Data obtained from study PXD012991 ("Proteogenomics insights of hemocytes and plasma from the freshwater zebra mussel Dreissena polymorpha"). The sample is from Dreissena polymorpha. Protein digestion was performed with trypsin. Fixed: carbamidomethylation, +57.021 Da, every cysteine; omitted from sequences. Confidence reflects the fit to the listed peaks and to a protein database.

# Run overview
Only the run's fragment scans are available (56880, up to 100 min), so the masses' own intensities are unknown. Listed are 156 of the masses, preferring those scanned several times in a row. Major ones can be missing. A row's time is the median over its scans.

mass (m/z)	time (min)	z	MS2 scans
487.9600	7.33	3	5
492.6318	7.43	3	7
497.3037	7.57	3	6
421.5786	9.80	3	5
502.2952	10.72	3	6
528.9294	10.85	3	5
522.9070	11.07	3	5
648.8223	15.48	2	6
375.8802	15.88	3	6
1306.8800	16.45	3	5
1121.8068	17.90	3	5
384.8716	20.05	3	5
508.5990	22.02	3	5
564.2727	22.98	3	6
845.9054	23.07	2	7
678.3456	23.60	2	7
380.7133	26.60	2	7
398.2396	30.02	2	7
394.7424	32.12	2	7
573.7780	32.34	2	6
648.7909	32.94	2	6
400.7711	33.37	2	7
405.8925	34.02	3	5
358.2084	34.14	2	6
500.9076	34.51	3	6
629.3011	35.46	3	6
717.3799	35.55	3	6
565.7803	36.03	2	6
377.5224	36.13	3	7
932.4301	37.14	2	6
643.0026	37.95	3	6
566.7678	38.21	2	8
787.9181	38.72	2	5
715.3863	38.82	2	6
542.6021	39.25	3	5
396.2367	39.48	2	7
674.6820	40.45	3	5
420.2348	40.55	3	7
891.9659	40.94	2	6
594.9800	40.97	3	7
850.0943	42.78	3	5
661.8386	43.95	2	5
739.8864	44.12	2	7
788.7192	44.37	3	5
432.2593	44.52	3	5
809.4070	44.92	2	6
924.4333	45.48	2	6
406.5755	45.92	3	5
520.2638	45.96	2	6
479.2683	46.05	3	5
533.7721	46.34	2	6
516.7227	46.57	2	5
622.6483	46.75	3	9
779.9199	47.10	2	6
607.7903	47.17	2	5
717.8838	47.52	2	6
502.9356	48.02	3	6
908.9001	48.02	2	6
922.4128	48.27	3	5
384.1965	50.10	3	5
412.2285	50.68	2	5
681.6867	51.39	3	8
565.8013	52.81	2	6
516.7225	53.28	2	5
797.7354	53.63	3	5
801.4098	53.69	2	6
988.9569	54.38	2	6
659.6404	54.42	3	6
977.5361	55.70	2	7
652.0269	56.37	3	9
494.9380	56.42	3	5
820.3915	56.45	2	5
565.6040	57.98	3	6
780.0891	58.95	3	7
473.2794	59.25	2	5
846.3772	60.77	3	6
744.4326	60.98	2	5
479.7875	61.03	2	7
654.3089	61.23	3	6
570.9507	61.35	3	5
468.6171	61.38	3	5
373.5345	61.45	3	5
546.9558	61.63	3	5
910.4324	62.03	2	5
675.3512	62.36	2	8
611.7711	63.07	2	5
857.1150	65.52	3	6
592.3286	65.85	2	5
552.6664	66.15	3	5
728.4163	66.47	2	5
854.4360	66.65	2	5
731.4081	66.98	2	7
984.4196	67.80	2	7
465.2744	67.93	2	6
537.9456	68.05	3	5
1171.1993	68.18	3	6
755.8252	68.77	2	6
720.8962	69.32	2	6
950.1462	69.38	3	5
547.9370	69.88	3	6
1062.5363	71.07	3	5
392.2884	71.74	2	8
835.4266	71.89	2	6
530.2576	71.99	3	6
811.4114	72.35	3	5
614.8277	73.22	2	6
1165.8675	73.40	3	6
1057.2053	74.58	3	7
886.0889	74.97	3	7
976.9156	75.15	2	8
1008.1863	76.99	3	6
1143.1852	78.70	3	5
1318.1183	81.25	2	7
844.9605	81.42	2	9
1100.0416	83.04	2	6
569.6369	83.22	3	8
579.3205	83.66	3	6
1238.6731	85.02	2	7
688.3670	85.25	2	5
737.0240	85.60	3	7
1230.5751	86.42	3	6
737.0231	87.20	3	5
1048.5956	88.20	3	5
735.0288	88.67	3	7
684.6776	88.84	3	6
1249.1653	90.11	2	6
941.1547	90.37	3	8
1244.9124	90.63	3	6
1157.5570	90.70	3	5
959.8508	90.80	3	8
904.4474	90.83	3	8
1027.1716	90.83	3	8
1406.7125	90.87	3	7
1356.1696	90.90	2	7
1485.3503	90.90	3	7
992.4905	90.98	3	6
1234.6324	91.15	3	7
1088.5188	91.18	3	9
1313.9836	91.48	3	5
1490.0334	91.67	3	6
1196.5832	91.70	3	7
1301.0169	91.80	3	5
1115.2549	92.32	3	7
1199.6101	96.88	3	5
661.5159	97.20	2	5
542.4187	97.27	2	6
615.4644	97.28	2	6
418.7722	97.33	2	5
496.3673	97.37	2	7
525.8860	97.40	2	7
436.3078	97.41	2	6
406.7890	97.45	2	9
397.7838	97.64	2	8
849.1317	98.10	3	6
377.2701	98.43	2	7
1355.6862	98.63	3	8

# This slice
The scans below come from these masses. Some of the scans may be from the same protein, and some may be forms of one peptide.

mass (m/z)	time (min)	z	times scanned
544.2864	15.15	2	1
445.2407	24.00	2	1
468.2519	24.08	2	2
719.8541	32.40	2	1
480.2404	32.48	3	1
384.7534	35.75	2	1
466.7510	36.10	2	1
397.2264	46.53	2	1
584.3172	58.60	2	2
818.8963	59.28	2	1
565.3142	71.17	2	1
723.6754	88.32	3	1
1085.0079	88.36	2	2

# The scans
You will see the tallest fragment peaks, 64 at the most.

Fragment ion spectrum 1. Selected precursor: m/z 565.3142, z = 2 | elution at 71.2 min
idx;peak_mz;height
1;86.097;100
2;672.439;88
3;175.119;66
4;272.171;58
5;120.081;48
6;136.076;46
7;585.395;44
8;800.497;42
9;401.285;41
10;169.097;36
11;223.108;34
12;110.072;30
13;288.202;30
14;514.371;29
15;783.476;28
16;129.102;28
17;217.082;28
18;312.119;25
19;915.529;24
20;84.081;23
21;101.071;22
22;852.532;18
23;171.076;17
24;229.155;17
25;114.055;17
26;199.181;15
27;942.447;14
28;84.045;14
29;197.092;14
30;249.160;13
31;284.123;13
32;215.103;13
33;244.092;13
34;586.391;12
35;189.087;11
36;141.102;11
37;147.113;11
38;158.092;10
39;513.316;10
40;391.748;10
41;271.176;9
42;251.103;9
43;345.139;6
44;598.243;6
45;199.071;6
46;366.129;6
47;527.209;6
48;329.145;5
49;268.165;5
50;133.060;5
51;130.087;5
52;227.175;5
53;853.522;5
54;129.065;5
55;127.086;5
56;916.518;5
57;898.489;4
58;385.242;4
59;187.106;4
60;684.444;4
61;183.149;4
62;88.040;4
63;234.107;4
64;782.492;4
Hits:
#1 [Acetyl]-ATDQSALLLR | almost certain, 99%
Source protein: E2 ubiquitin-conjugating enzyme (DPMN_015025, A0A9D4NAT7)
Marked peaks:
* 86.10 = immonium L/I
* 672.44 = y6
* 175.12 = y1
* 800.50 = y7
* 401.29 = y3
* 288.20 = y2
* 514.37 = y4
* 783.48 = y7-NH3
* 217.08 = int(TD)
* 312.12 = b3-H2O
* 915.53 = y8
* 101.07 = immonium Q
* 114.06 = b1
* 199.18 = int(LL-CO)
* 84.05 = immonium Q-NH3
* 197.09 = b2-H2O
* 215.10 = b2
* 244.09 = int(DQ)
* 189.09 = int(TD-CO)
* 158.09 = y1-NH3
* 391.75 = y7-H2O^2
* 271.18 = y2-NH3
* 345.14 = int(TDQ)
* 598.24 = b6-H2O
* 199.07 = int(TD-H2O)
* 527.21 = b5-H2O
* 227.18 = int(LL)
* 898.49 = y8-NH3
* 385.24 = int(SALL)
* 187.11 = a2
* 88.04 = immonium D
* 782.49 = y7-H2O

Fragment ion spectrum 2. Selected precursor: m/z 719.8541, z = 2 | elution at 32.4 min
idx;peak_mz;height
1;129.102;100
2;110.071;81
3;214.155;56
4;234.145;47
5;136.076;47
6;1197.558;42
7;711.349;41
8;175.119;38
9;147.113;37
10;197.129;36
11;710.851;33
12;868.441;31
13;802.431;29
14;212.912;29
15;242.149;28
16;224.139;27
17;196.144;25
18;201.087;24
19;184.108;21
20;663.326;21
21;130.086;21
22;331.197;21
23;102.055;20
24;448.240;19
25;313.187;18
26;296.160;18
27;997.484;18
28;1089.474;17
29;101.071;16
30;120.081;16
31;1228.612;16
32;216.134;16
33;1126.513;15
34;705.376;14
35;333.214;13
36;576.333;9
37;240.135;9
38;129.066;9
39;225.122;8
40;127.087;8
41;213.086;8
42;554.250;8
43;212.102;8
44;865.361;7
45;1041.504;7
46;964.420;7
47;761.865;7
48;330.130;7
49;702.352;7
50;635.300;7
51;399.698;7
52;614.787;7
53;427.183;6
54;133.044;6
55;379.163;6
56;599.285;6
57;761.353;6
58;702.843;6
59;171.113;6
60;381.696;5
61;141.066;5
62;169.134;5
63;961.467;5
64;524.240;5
Hits:
#1 QLAEEYEKDVSK | almost certain, 99%
Source protein: EF-hand domain-containing protein (DPMN_034142, A0A9D4M6Z6)
Marked peaks:
* 129.10 = y1-H2O
* 214.16 = a2
* 234.15 = y2
* 136.08 = immonium Y
* 1197.56 = y10
* 711.35 = precursor-NH3^2
* 147.11 = y1
* 710.85 = precursor-H2O^2
* 868.44 = y7
* 242.15 = b2
* 224.14 = b2-H2O
* 201.09 = int(AE)
* 130.09 = y1-NH3
* 102.06 = immonium E
* 448.24 = y4
* 313.19 = b3
* 296.16 = b3-NH3
* 997.48 = y8
* 1089.47 = b9-NH3
* 101.07 = a1
* 216.13 = y2-H2O
* 705.38 = y6
* 333.21 = y3
* 576.33 = y5
* 225.12 = b2-NH3
* 554.25 = b5-NH3
* 330.13 = int(AEE)
* 599.29 = y10^2

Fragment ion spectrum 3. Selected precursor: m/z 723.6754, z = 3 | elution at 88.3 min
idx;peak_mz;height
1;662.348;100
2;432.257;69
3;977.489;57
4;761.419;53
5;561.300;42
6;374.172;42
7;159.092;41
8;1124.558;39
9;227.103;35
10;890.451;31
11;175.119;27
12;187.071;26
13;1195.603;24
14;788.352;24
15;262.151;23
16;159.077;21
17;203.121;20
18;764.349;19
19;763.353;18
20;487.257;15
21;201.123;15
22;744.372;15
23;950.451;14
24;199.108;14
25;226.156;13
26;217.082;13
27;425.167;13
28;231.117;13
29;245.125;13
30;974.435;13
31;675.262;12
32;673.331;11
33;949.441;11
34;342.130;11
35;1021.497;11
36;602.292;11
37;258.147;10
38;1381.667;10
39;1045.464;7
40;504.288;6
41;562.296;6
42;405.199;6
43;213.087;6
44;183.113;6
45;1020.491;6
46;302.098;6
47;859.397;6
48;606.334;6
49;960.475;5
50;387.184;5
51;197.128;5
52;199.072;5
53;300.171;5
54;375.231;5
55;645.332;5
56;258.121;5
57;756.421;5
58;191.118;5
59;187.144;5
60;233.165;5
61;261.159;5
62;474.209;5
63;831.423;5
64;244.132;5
Hits:
#1 GEDPEFLWAFSEVTEGISR | almost certain, 99%
Source protein: EF-hand domain-containing protein (DPMN_034142, A0A9D4M6Z6)
Marked peaks:
* 662.35 = y6
* 432.26 = y4
* 977.49 = y9
* 761.42 = y7
* 561.30 = y5
* 374.17 = int(PEF)
* 159.09 = immonium W
* 1124.56 = y10
* 227.10 = int(PE)
* 890.45 = y8
* 175.12 = y1
* 187.07 = b2
* 1195.60 = y11
* 788.35 = b7
* 262.15 = y2
* 159.08 = a2
* 487.26 = int(PEFL)
* 201.12 = int(VT)
* 744.37 = int(PEFLWA)
* 199.11 = int(PE-CO)
* 217.08 = int(SE)
* 245.13 = y2-NH3
* 974.44 = b8
* 675.26 = b6
* 673.33 = int(PEFLW)
* 342.13 = int(EDP)
* 258.15 = int(GIS)
* 1381.67 = y12
* 1045.46 = b9
* 213.09 = int(DP)
* 183.11 = int(VT-H2O)
* 302.10 = b3
* 199.07 = int(SE-H2O)
* 300.17 = int(LW)
* 375.23 = y3
* 233.17 = int(FL-CO)
* 261.16 = int(FL)

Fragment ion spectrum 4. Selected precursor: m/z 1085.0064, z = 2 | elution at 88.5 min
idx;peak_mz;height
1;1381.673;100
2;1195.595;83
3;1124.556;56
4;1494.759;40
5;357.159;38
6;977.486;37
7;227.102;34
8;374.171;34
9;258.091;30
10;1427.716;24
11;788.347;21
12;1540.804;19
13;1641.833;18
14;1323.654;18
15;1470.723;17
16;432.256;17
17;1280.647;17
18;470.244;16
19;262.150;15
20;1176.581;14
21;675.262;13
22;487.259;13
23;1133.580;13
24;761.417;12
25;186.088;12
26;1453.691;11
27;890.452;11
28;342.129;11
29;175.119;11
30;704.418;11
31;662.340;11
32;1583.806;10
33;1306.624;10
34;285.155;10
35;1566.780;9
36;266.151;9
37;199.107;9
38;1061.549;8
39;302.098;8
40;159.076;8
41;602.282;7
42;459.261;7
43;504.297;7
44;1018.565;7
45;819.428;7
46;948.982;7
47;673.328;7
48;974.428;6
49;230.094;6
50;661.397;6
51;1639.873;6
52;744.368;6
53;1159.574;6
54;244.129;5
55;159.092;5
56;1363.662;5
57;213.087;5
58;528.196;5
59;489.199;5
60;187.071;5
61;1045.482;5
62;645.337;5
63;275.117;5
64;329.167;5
Same neutral mass as scan 3, in a different charge state and at about the same time. Shared peaks include scan 3's y4, y6, y7, y8, y9, y10, y11 and y12.
Hits:
#1 GEDPEFLWAFSEVTEGISR | almost certain, 99%
Source protein: EF-hand domain-containing protein (DPMN_034142, A0A9D4M6Z6)
Marked peaks:
* 1381.67 = y12
* 1195.60 = y11
* 1124.56 = y10
* 1494.76 = y13
* 977.49 = y9
* 227.10 = int(PE)
* 374.17 = int(PEF)
* 788.35 = b7
* 1641.83 = y14
* 432.26 = y4
* 262.15 = y2
* 675.26 = b6
* 487.26 = int(PEFL)
* 761.42 = y7
* 890.45 = y8
* 342.13 = int(EDP)
* 175.12 = y1
* 662.34 = y6
* 199.11 = int(PE-CO)
* 302.10 = b3
* 159.08 = a2
* 974.43 = b8
* 744.37 = int(PEFLWA)
* 159.09 = immonium W
* 1363.66 = y12-H2O
* 213.09 = int(DP)
* 528.20 = b5
* 489.20 = int(DPEF)
* 187.07 = b2

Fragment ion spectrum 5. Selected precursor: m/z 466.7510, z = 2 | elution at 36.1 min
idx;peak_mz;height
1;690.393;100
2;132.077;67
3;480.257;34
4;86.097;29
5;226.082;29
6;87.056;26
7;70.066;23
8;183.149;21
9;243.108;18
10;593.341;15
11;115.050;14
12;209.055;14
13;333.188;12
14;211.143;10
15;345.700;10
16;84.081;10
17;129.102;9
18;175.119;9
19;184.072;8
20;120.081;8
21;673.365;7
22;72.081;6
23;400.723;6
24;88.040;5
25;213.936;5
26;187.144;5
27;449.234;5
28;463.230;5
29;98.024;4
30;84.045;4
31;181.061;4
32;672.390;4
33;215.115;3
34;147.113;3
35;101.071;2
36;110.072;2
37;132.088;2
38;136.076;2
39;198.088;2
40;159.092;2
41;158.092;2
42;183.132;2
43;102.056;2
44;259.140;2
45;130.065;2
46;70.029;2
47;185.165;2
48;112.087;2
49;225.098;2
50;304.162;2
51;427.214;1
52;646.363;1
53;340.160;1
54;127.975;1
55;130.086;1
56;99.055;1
Hits:
#1 NQPIFGTR | almost certain, 99%
Source protein: EF-hand domain-containing protein (DPMN_034142, A0A9D4M6Z6)
Marked peaks:
* 690.39 = y6
* 480.26 = y4
* 86.10 = immonium L/I
* 226.08 = b2-NH3
* 87.06 = a1
* 70.07 = immonium P
* 183.15 = int(PI-CO)
* 243.11 = b2
* 593.34 = y5
* 333.19 = y3
* 211.14 = int(PI)
* 345.70 = y6^2
* 175.12 = y1
* 120.08 = immonium F
* 673.37 = y6-NH3
* 400.72 = y7-H2O^2
* 463.23 = y4-NH3
* 84.05 = immonium Q-NH3
* 215.12 = a2
* 101.07 = immonium Q
* 158.09 = y1-NH3
* 259.14 = y2-NH3
* 112.09 = immonium R-NH3
* 225.10 = b2-H2O
* 340.16 = b3

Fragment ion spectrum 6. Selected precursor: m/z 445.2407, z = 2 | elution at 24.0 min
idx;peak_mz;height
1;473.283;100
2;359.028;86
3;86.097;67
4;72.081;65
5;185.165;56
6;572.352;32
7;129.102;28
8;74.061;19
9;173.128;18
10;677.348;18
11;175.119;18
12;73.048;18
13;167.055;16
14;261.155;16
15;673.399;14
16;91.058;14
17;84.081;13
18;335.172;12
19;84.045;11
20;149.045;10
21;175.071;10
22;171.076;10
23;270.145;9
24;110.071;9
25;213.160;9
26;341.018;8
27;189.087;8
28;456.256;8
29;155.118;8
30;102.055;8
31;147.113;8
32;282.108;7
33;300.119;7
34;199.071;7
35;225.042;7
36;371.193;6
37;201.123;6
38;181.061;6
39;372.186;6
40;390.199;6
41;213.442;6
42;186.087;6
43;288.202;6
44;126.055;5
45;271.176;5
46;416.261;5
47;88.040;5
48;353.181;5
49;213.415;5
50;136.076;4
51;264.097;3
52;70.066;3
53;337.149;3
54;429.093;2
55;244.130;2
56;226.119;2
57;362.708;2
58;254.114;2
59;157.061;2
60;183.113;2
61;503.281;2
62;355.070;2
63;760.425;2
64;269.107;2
Hits:
#1 ESTVGQLR | almost certain, 99%
Source protein: EF-hand domain-containing protein (DPMN_034142, A0A9D4M6Z6)
Marked peaks:
* 473.28 = y4
* 86.10 = immonium L/I
* 72.08 = immonium V
* 572.35 = y5
* 74.06 = immonium T
* 173.13 = int(TV-CO)
* 175.12 = y1
* 673.40 = y6
* 84.05 = immonium E-H2O
* 189.09 = a2
* 456.26 = y4-NH3
* 102.06 = a1
* 300.12 = b3-H2O
* 199.07 = b2-H2O
* 201.12 = int(TV)
* 186.09 = int(GQ)
* 288.20 = y2
* 271.18 = y2-NH3
* 416.26 = y3
* 183.11 = int(TV-H2O)
* 760.43 = y7

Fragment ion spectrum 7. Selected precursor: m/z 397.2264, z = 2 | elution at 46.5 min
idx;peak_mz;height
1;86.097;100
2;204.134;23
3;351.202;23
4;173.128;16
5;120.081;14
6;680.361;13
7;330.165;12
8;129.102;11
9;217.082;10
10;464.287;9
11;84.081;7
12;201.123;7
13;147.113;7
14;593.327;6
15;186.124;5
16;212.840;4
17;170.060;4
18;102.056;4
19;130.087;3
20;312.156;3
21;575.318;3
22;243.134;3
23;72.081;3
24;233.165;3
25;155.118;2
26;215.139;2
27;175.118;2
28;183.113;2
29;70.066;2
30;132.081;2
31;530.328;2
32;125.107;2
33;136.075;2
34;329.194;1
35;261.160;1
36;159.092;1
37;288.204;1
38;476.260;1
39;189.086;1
Hits:
#1 LSELFGK | almost certain, 99%
Source protein: EF-hand domain-containing protein (DPMN_034142, A0A9D4M6Z6)
Marked peaks:
* 86.10 = immonium L/I
* 204.13 = y2
* 351.20 = y3
* 173.13 = a2
* 120.08 = immonium F
* 680.36 = y6
* 330.17 = b3
* 129.10 = y1-H2O
* 217.08 = int(SE)
* 464.29 = y4
* 84.08 = immonium K-NH3
* 201.12 = b2
* 147.11 = y1
* 593.33 = y5
* 186.12 = y2-H2O
* 102.06 = immonium E
* 130.09 = y1-NH3
* 312.16 = b3-H2O
* 575.32 = y5-H2O
* 243.13 = int(EL)
* 233.17 = int(LF-CO)
* 215.14 = int(EL-CO)
* 183.11 = b2-H2O
* 261.16 = int(LF)
* 189.09 = int(SE-CO)

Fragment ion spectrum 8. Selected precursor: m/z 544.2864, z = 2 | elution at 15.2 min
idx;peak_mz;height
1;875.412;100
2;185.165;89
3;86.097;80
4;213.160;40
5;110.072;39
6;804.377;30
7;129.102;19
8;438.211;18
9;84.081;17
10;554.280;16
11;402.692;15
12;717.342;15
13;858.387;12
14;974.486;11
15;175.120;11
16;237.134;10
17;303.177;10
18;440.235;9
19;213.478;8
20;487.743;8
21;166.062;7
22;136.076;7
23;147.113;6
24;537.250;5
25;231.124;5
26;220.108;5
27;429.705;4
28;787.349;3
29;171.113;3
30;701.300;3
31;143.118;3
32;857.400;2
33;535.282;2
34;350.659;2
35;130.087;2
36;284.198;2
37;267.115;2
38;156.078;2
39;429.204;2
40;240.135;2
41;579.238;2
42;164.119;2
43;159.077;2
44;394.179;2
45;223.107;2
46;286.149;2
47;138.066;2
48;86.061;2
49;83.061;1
Hits:
#1 IVASYNHQR | almost certain, 99%
Source protein: EF-hand domain-containing protein (DPMN_034142, A0A9D4M6Z6)
Marked peaks:
* 875.41 = y7
* 185.17 = a2
* 86.10 = immonium L/I
* 213.16 = b2
* 110.07 = immonium H
* 804.38 = y6
* 438.21 = y7^2
* 554.28 = y4
* 402.69 = y6^2
* 717.34 = y5
* 858.39 = y7-NH3
* 974.49 = y8
* 175.12 = y1
* 303.18 = y2
* 440.24 = y3
* 487.74 = y8^2
* 136.08 = immonium Y
* 537.25 = y4-NH3
* 787.35 = y6-NH3
* 171.11 = int(VA)
* 143.12 = int(VA-CO)
* 857.40 = y7-H2O
* 535.28 = precursor-H2O^2
* 350.66 = y5-NH3^2
* 284.20 = b3
* 429.20 = y7-H2O^2
* 159.08 = int(AS)
* 394.18 = y6-NH3^2
* 286.15 = y2-NH3

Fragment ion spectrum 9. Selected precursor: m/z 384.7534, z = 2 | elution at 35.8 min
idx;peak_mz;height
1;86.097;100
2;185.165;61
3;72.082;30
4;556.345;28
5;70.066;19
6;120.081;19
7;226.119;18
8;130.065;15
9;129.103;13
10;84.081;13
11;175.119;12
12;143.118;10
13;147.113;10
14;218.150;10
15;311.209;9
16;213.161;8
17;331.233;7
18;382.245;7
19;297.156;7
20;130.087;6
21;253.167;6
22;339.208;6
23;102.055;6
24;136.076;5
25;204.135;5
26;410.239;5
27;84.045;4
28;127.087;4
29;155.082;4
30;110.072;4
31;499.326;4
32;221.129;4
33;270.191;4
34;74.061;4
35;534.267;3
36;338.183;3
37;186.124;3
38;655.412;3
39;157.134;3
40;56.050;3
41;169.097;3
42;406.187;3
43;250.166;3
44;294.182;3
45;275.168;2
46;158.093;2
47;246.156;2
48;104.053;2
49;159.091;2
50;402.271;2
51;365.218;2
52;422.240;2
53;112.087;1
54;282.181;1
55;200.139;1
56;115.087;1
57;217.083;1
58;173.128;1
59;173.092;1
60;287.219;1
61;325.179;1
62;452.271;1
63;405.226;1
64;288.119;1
Hits:
#1 LVGPALAK | almost certain, 99%
Source protein: Methylglutaconyl-CoA hydratase, mitochondrial (DPMN_129777, A0A9D4H6G6)
Marked peaks:
* 86.10 = immonium L/I
* 185.17 = a2
* 72.08 = immonium V
* 556.35 = y6
* 70.07 = immonium P
* 226.12 = int(GPA)
* 129.10 = y1-H2O
* 84.08 = immonium K-NH3
* 147.11 = y1
* 218.15 = y2
* 213.16 = b2
* 331.23 = y3
* 130.09 = y1-NH3
* 127.09 = int(GP-CO)
* 155.08 = int(GP)
* 499.33 = y5
* 655.41 = y7
* 169.10 = int(PA)
* 250.17 = y5^2
* 402.27 = y4
* 282.18 = int(PAL)
* 200.14 = y2-H2O

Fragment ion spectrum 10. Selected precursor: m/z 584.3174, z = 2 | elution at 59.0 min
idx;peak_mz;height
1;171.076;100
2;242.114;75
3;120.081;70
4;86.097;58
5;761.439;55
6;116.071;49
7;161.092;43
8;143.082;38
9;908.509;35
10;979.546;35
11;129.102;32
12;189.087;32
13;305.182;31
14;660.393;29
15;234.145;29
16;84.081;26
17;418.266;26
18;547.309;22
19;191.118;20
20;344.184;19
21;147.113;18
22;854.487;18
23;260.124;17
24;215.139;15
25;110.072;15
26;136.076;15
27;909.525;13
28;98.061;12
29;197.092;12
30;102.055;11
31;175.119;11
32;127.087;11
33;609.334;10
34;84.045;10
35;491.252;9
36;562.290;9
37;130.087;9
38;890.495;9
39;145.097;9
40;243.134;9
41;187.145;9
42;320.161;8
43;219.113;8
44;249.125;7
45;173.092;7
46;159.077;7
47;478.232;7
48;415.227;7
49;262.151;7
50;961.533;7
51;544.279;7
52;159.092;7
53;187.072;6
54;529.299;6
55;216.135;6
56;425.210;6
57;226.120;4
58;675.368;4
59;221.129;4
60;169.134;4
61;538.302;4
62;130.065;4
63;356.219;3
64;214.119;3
Hits:
#1 STAFTLEIASK | almost certain, 99%
Source protein: EF-hand domain-containing protein (DPMN_034142, A0A9D4M6Z6)
Marked peaks:
* 171.08 = b2-H2O
* 242.11 = b3-H2O
* 120.08 = immonium F
* 86.10 = immonium L/I
* 761.44 = y7
* 161.09 = a2
* 908.51 = y8
* 979.55 = y9
* 129.10 = y1-H2O
* 189.09 = b2
* 305.18 = y3
* 660.39 = y6
* 234.15 = y2
* 84.08 = immonium K-NH3
* 418.27 = y4
* 547.31 = y5
* 191.12 = int(AF-CO)
* 344.18 = int(TLE)
* 147.11 = y1
* 260.12 = b3
* 215.14 = int(TL)
* 102.06 = immonium E
* 84.05 = immonium E-H2O
* 491.25 = int(FTLE)
* 130.09 = y1-NH3
* 890.50 = y8-H2O
* 145.10 = int(TA-CO)
* 243.13 = int(LE)
* 187.15 = int(TL-CO)
* 320.16 = int(TAF)
* 219.11 = int(AF)
* 249.13 = int(FT)
* 173.09 = int(TA)
* 159.08 = int(AS)
* 961.53 = y9-H2O
* 529.30 = y5-H2O
* 216.14 = y2-H2O
* 221.13 = int(FT-CO)
* 356.22 = int(LEI)

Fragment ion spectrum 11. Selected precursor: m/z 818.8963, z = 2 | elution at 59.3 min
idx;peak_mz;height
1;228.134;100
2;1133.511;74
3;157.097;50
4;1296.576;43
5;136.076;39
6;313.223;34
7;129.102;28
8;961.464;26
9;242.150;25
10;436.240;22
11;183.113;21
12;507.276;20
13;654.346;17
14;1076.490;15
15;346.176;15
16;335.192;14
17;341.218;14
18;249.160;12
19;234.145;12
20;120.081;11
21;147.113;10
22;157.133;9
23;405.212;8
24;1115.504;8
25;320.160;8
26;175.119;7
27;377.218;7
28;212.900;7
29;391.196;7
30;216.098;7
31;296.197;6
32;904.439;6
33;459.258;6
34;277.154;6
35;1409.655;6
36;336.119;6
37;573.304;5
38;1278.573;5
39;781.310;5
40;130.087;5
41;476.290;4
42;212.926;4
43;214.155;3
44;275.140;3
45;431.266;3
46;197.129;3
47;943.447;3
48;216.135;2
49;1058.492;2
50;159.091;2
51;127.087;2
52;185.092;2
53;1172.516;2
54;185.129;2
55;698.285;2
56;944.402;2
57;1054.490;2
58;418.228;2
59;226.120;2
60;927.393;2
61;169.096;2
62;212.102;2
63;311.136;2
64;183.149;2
Hits:
#1 VGALYGDGSYFATTSK | almost certain, 99%
Source protein: Poly [ADP-ribose] polymerase (DPMN_004162, A0A9D4MMC3)
Marked peaks:
* 228.13 = b3
* 1133.51 = y11
* 157.10 = b2
* 1296.58 = y12
* 136.08 = immonium Y
* 313.22 = a4
* 129.10 = a2
* 961.46 = y9
* 242.15 = int(GAL)
* 436.24 = y4
* 507.28 = y5
* 654.35 = y6
* 1076.49 = y10
* 335.19 = y3
* 341.22 = b4
* 249.16 = int(LY-CO)
* 234.15 = y2
* 120.08 = immonium F
* 147.11 = y1
* 157.13 = int(AL-CO)
* 405.21 = int(GALY)
* 1115.50 = y11-H2O
* 320.16 = int(FAT)
* 904.44 = y8
* 277.15 = int(LY)
* 1409.66 = y13
* 336.12 = int(YGD)
* 1278.57 = y12-H2O
* 130.09 = y1-NH3
* 943.45 = y9-H2O
* 216.14 = y2-H2O
* 185.13 = int(AL)
* 418.23 = y4-H2O

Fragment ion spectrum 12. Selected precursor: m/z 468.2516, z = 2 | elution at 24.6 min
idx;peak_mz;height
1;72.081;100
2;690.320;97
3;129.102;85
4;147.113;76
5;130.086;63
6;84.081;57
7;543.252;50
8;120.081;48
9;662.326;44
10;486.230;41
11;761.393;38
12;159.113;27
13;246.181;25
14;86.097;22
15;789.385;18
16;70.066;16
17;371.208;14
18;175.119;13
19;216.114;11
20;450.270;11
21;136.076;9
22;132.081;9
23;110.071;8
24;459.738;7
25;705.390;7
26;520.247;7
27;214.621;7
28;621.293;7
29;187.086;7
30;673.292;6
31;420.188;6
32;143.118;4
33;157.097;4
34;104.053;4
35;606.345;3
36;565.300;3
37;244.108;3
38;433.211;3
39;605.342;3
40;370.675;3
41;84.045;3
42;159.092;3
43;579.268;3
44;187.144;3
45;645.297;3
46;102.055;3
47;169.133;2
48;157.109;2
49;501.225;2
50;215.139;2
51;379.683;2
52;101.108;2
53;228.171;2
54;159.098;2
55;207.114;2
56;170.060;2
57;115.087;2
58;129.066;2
Hits:
#1 RVDDGFVK | almost certain, 99%
Source protein: EF-hand domain-containing protein (DPMN_034142, A0A9D4M6Z6)
Marked peaks:
* 72.08 = immonium V
* 690.32 = b6
* 129.10 = y1-H2O
* 147.11 = y1
* 130.09 = y1-NH3
* 84.08 = immonium K-NH3
* 543.25 = b5
* 120.08 = immonium F
* 662.33 = a6
* 486.23 = b4
* 761.39 = a7
* 246.18 = y2
* 789.39 = b7
* 371.21 = b3
* 450.27 = y4
* 459.74 = precursor-NH3^2
* 673.29 = b6-NH3
* 565.30 = y5
* 101.11 = immonium K
* 228.17 = y2-H2O

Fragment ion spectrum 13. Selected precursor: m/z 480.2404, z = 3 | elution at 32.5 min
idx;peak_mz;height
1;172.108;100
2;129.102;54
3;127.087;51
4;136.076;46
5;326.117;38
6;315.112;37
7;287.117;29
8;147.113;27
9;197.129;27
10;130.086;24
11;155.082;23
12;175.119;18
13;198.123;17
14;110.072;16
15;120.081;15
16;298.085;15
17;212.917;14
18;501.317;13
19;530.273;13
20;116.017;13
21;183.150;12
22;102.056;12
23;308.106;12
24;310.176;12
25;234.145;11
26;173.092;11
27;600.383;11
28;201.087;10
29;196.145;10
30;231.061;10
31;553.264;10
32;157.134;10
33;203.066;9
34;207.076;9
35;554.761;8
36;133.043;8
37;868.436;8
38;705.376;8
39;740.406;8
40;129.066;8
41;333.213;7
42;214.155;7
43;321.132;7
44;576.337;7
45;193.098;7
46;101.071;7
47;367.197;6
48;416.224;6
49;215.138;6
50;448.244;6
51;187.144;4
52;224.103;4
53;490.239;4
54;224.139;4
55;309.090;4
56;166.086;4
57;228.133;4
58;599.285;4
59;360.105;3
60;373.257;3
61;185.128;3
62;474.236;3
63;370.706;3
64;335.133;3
Same neutral mass as scan 2, in a different charge state and at about the same time. Recurring here: scan 2's y1, y2, y3, y4, y5, y6, y7 and y10^2.
Hits:
#1 QLAEEYEKDVSK | almost certain, 99%
Source protein: EF-hand domain-containing protein (DPMN_034142, A0A9D4M6Z6)
Marked peaks:
* 129.10 = y1-H2O
* 136.08 = immonium Y
* 147.11 = y1
* 130.09 = y1-NH3
* 102.06 = immonium E
* 234.15 = y2
* 553.26 = b5-H2O
* 554.76 = y9-H2O^2
* 868.44 = y7
* 705.38 = y6
* 333.21 = y3
* 214.16 = a2
* 576.34 = y5
* 101.07 = a1
* 448.24 = y4
* 490.24 = y8-H2O^2
* 224.14 = b2-H2O
* 599.29 = y10^2
* 474.24 = precursor-H2O^3

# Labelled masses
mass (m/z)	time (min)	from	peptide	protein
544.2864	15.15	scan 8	IVASYNHQR	EF-hand domain-containing protein (A0A9D4M6Z6)
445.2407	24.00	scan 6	ESTVGQLR	EF-hand domain-containing protein (A0A9D4M6Z6)
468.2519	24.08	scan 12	RVDDGFVK	EF-hand domain-containing protein (A0A9D4M6Z6)
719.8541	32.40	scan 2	QLAEEYEKDVSK	EF-hand domain-containing protein (A0A9D4M6Z6)
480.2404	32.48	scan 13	QLAEEYEKDVSK	EF-hand domain-containing protein (A0A9D4M6Z6)
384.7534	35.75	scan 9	LVGPALAK	Methylglutaconyl-CoA hydratase, mitochondrial (A0A9D4H6G6)
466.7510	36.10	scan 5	NQPIFGTR	EF-hand domain-containing protein (A0A9D4M6Z6)
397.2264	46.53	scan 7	LSELFGK	EF-hand domain-containing protein (A0A9D4M6Z6)
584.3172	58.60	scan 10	STAFTLEIASK	EF-hand domain-containing protein (A0A9D4M6Z6)
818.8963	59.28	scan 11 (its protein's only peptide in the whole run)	VGALYGDGSYFATTSK	Poly [ADP-ribose] polymerase (A0A9D4MMC3) (rests on one peptide)
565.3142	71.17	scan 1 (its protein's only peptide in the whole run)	[Acetyl]-ATDQSALLLR	E2 ubiquitin-conjugating enzyme (A0A9D4NAT7) (rests on one peptide)
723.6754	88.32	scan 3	GEDPEFLWAFSEVTEGISR	EF-hand domain-containing protein (A0A9D4M6Z6)
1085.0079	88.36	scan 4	GEDPEFLWAFSEVTEGISR	EF-hand domain-containing protein (A0A9D4M6Z6)

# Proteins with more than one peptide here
- Scans 2, 3, 4, 5, 6, 7, 8, 10, 12 and 13: 8 peptides of EF-hand domain-containing protein (DPMN_034142, A0A9D4M6Z6). These scans cover residues 8-19, 41-48, 71-87, 93-111, 329-336 and 376-393 of its 558 residues.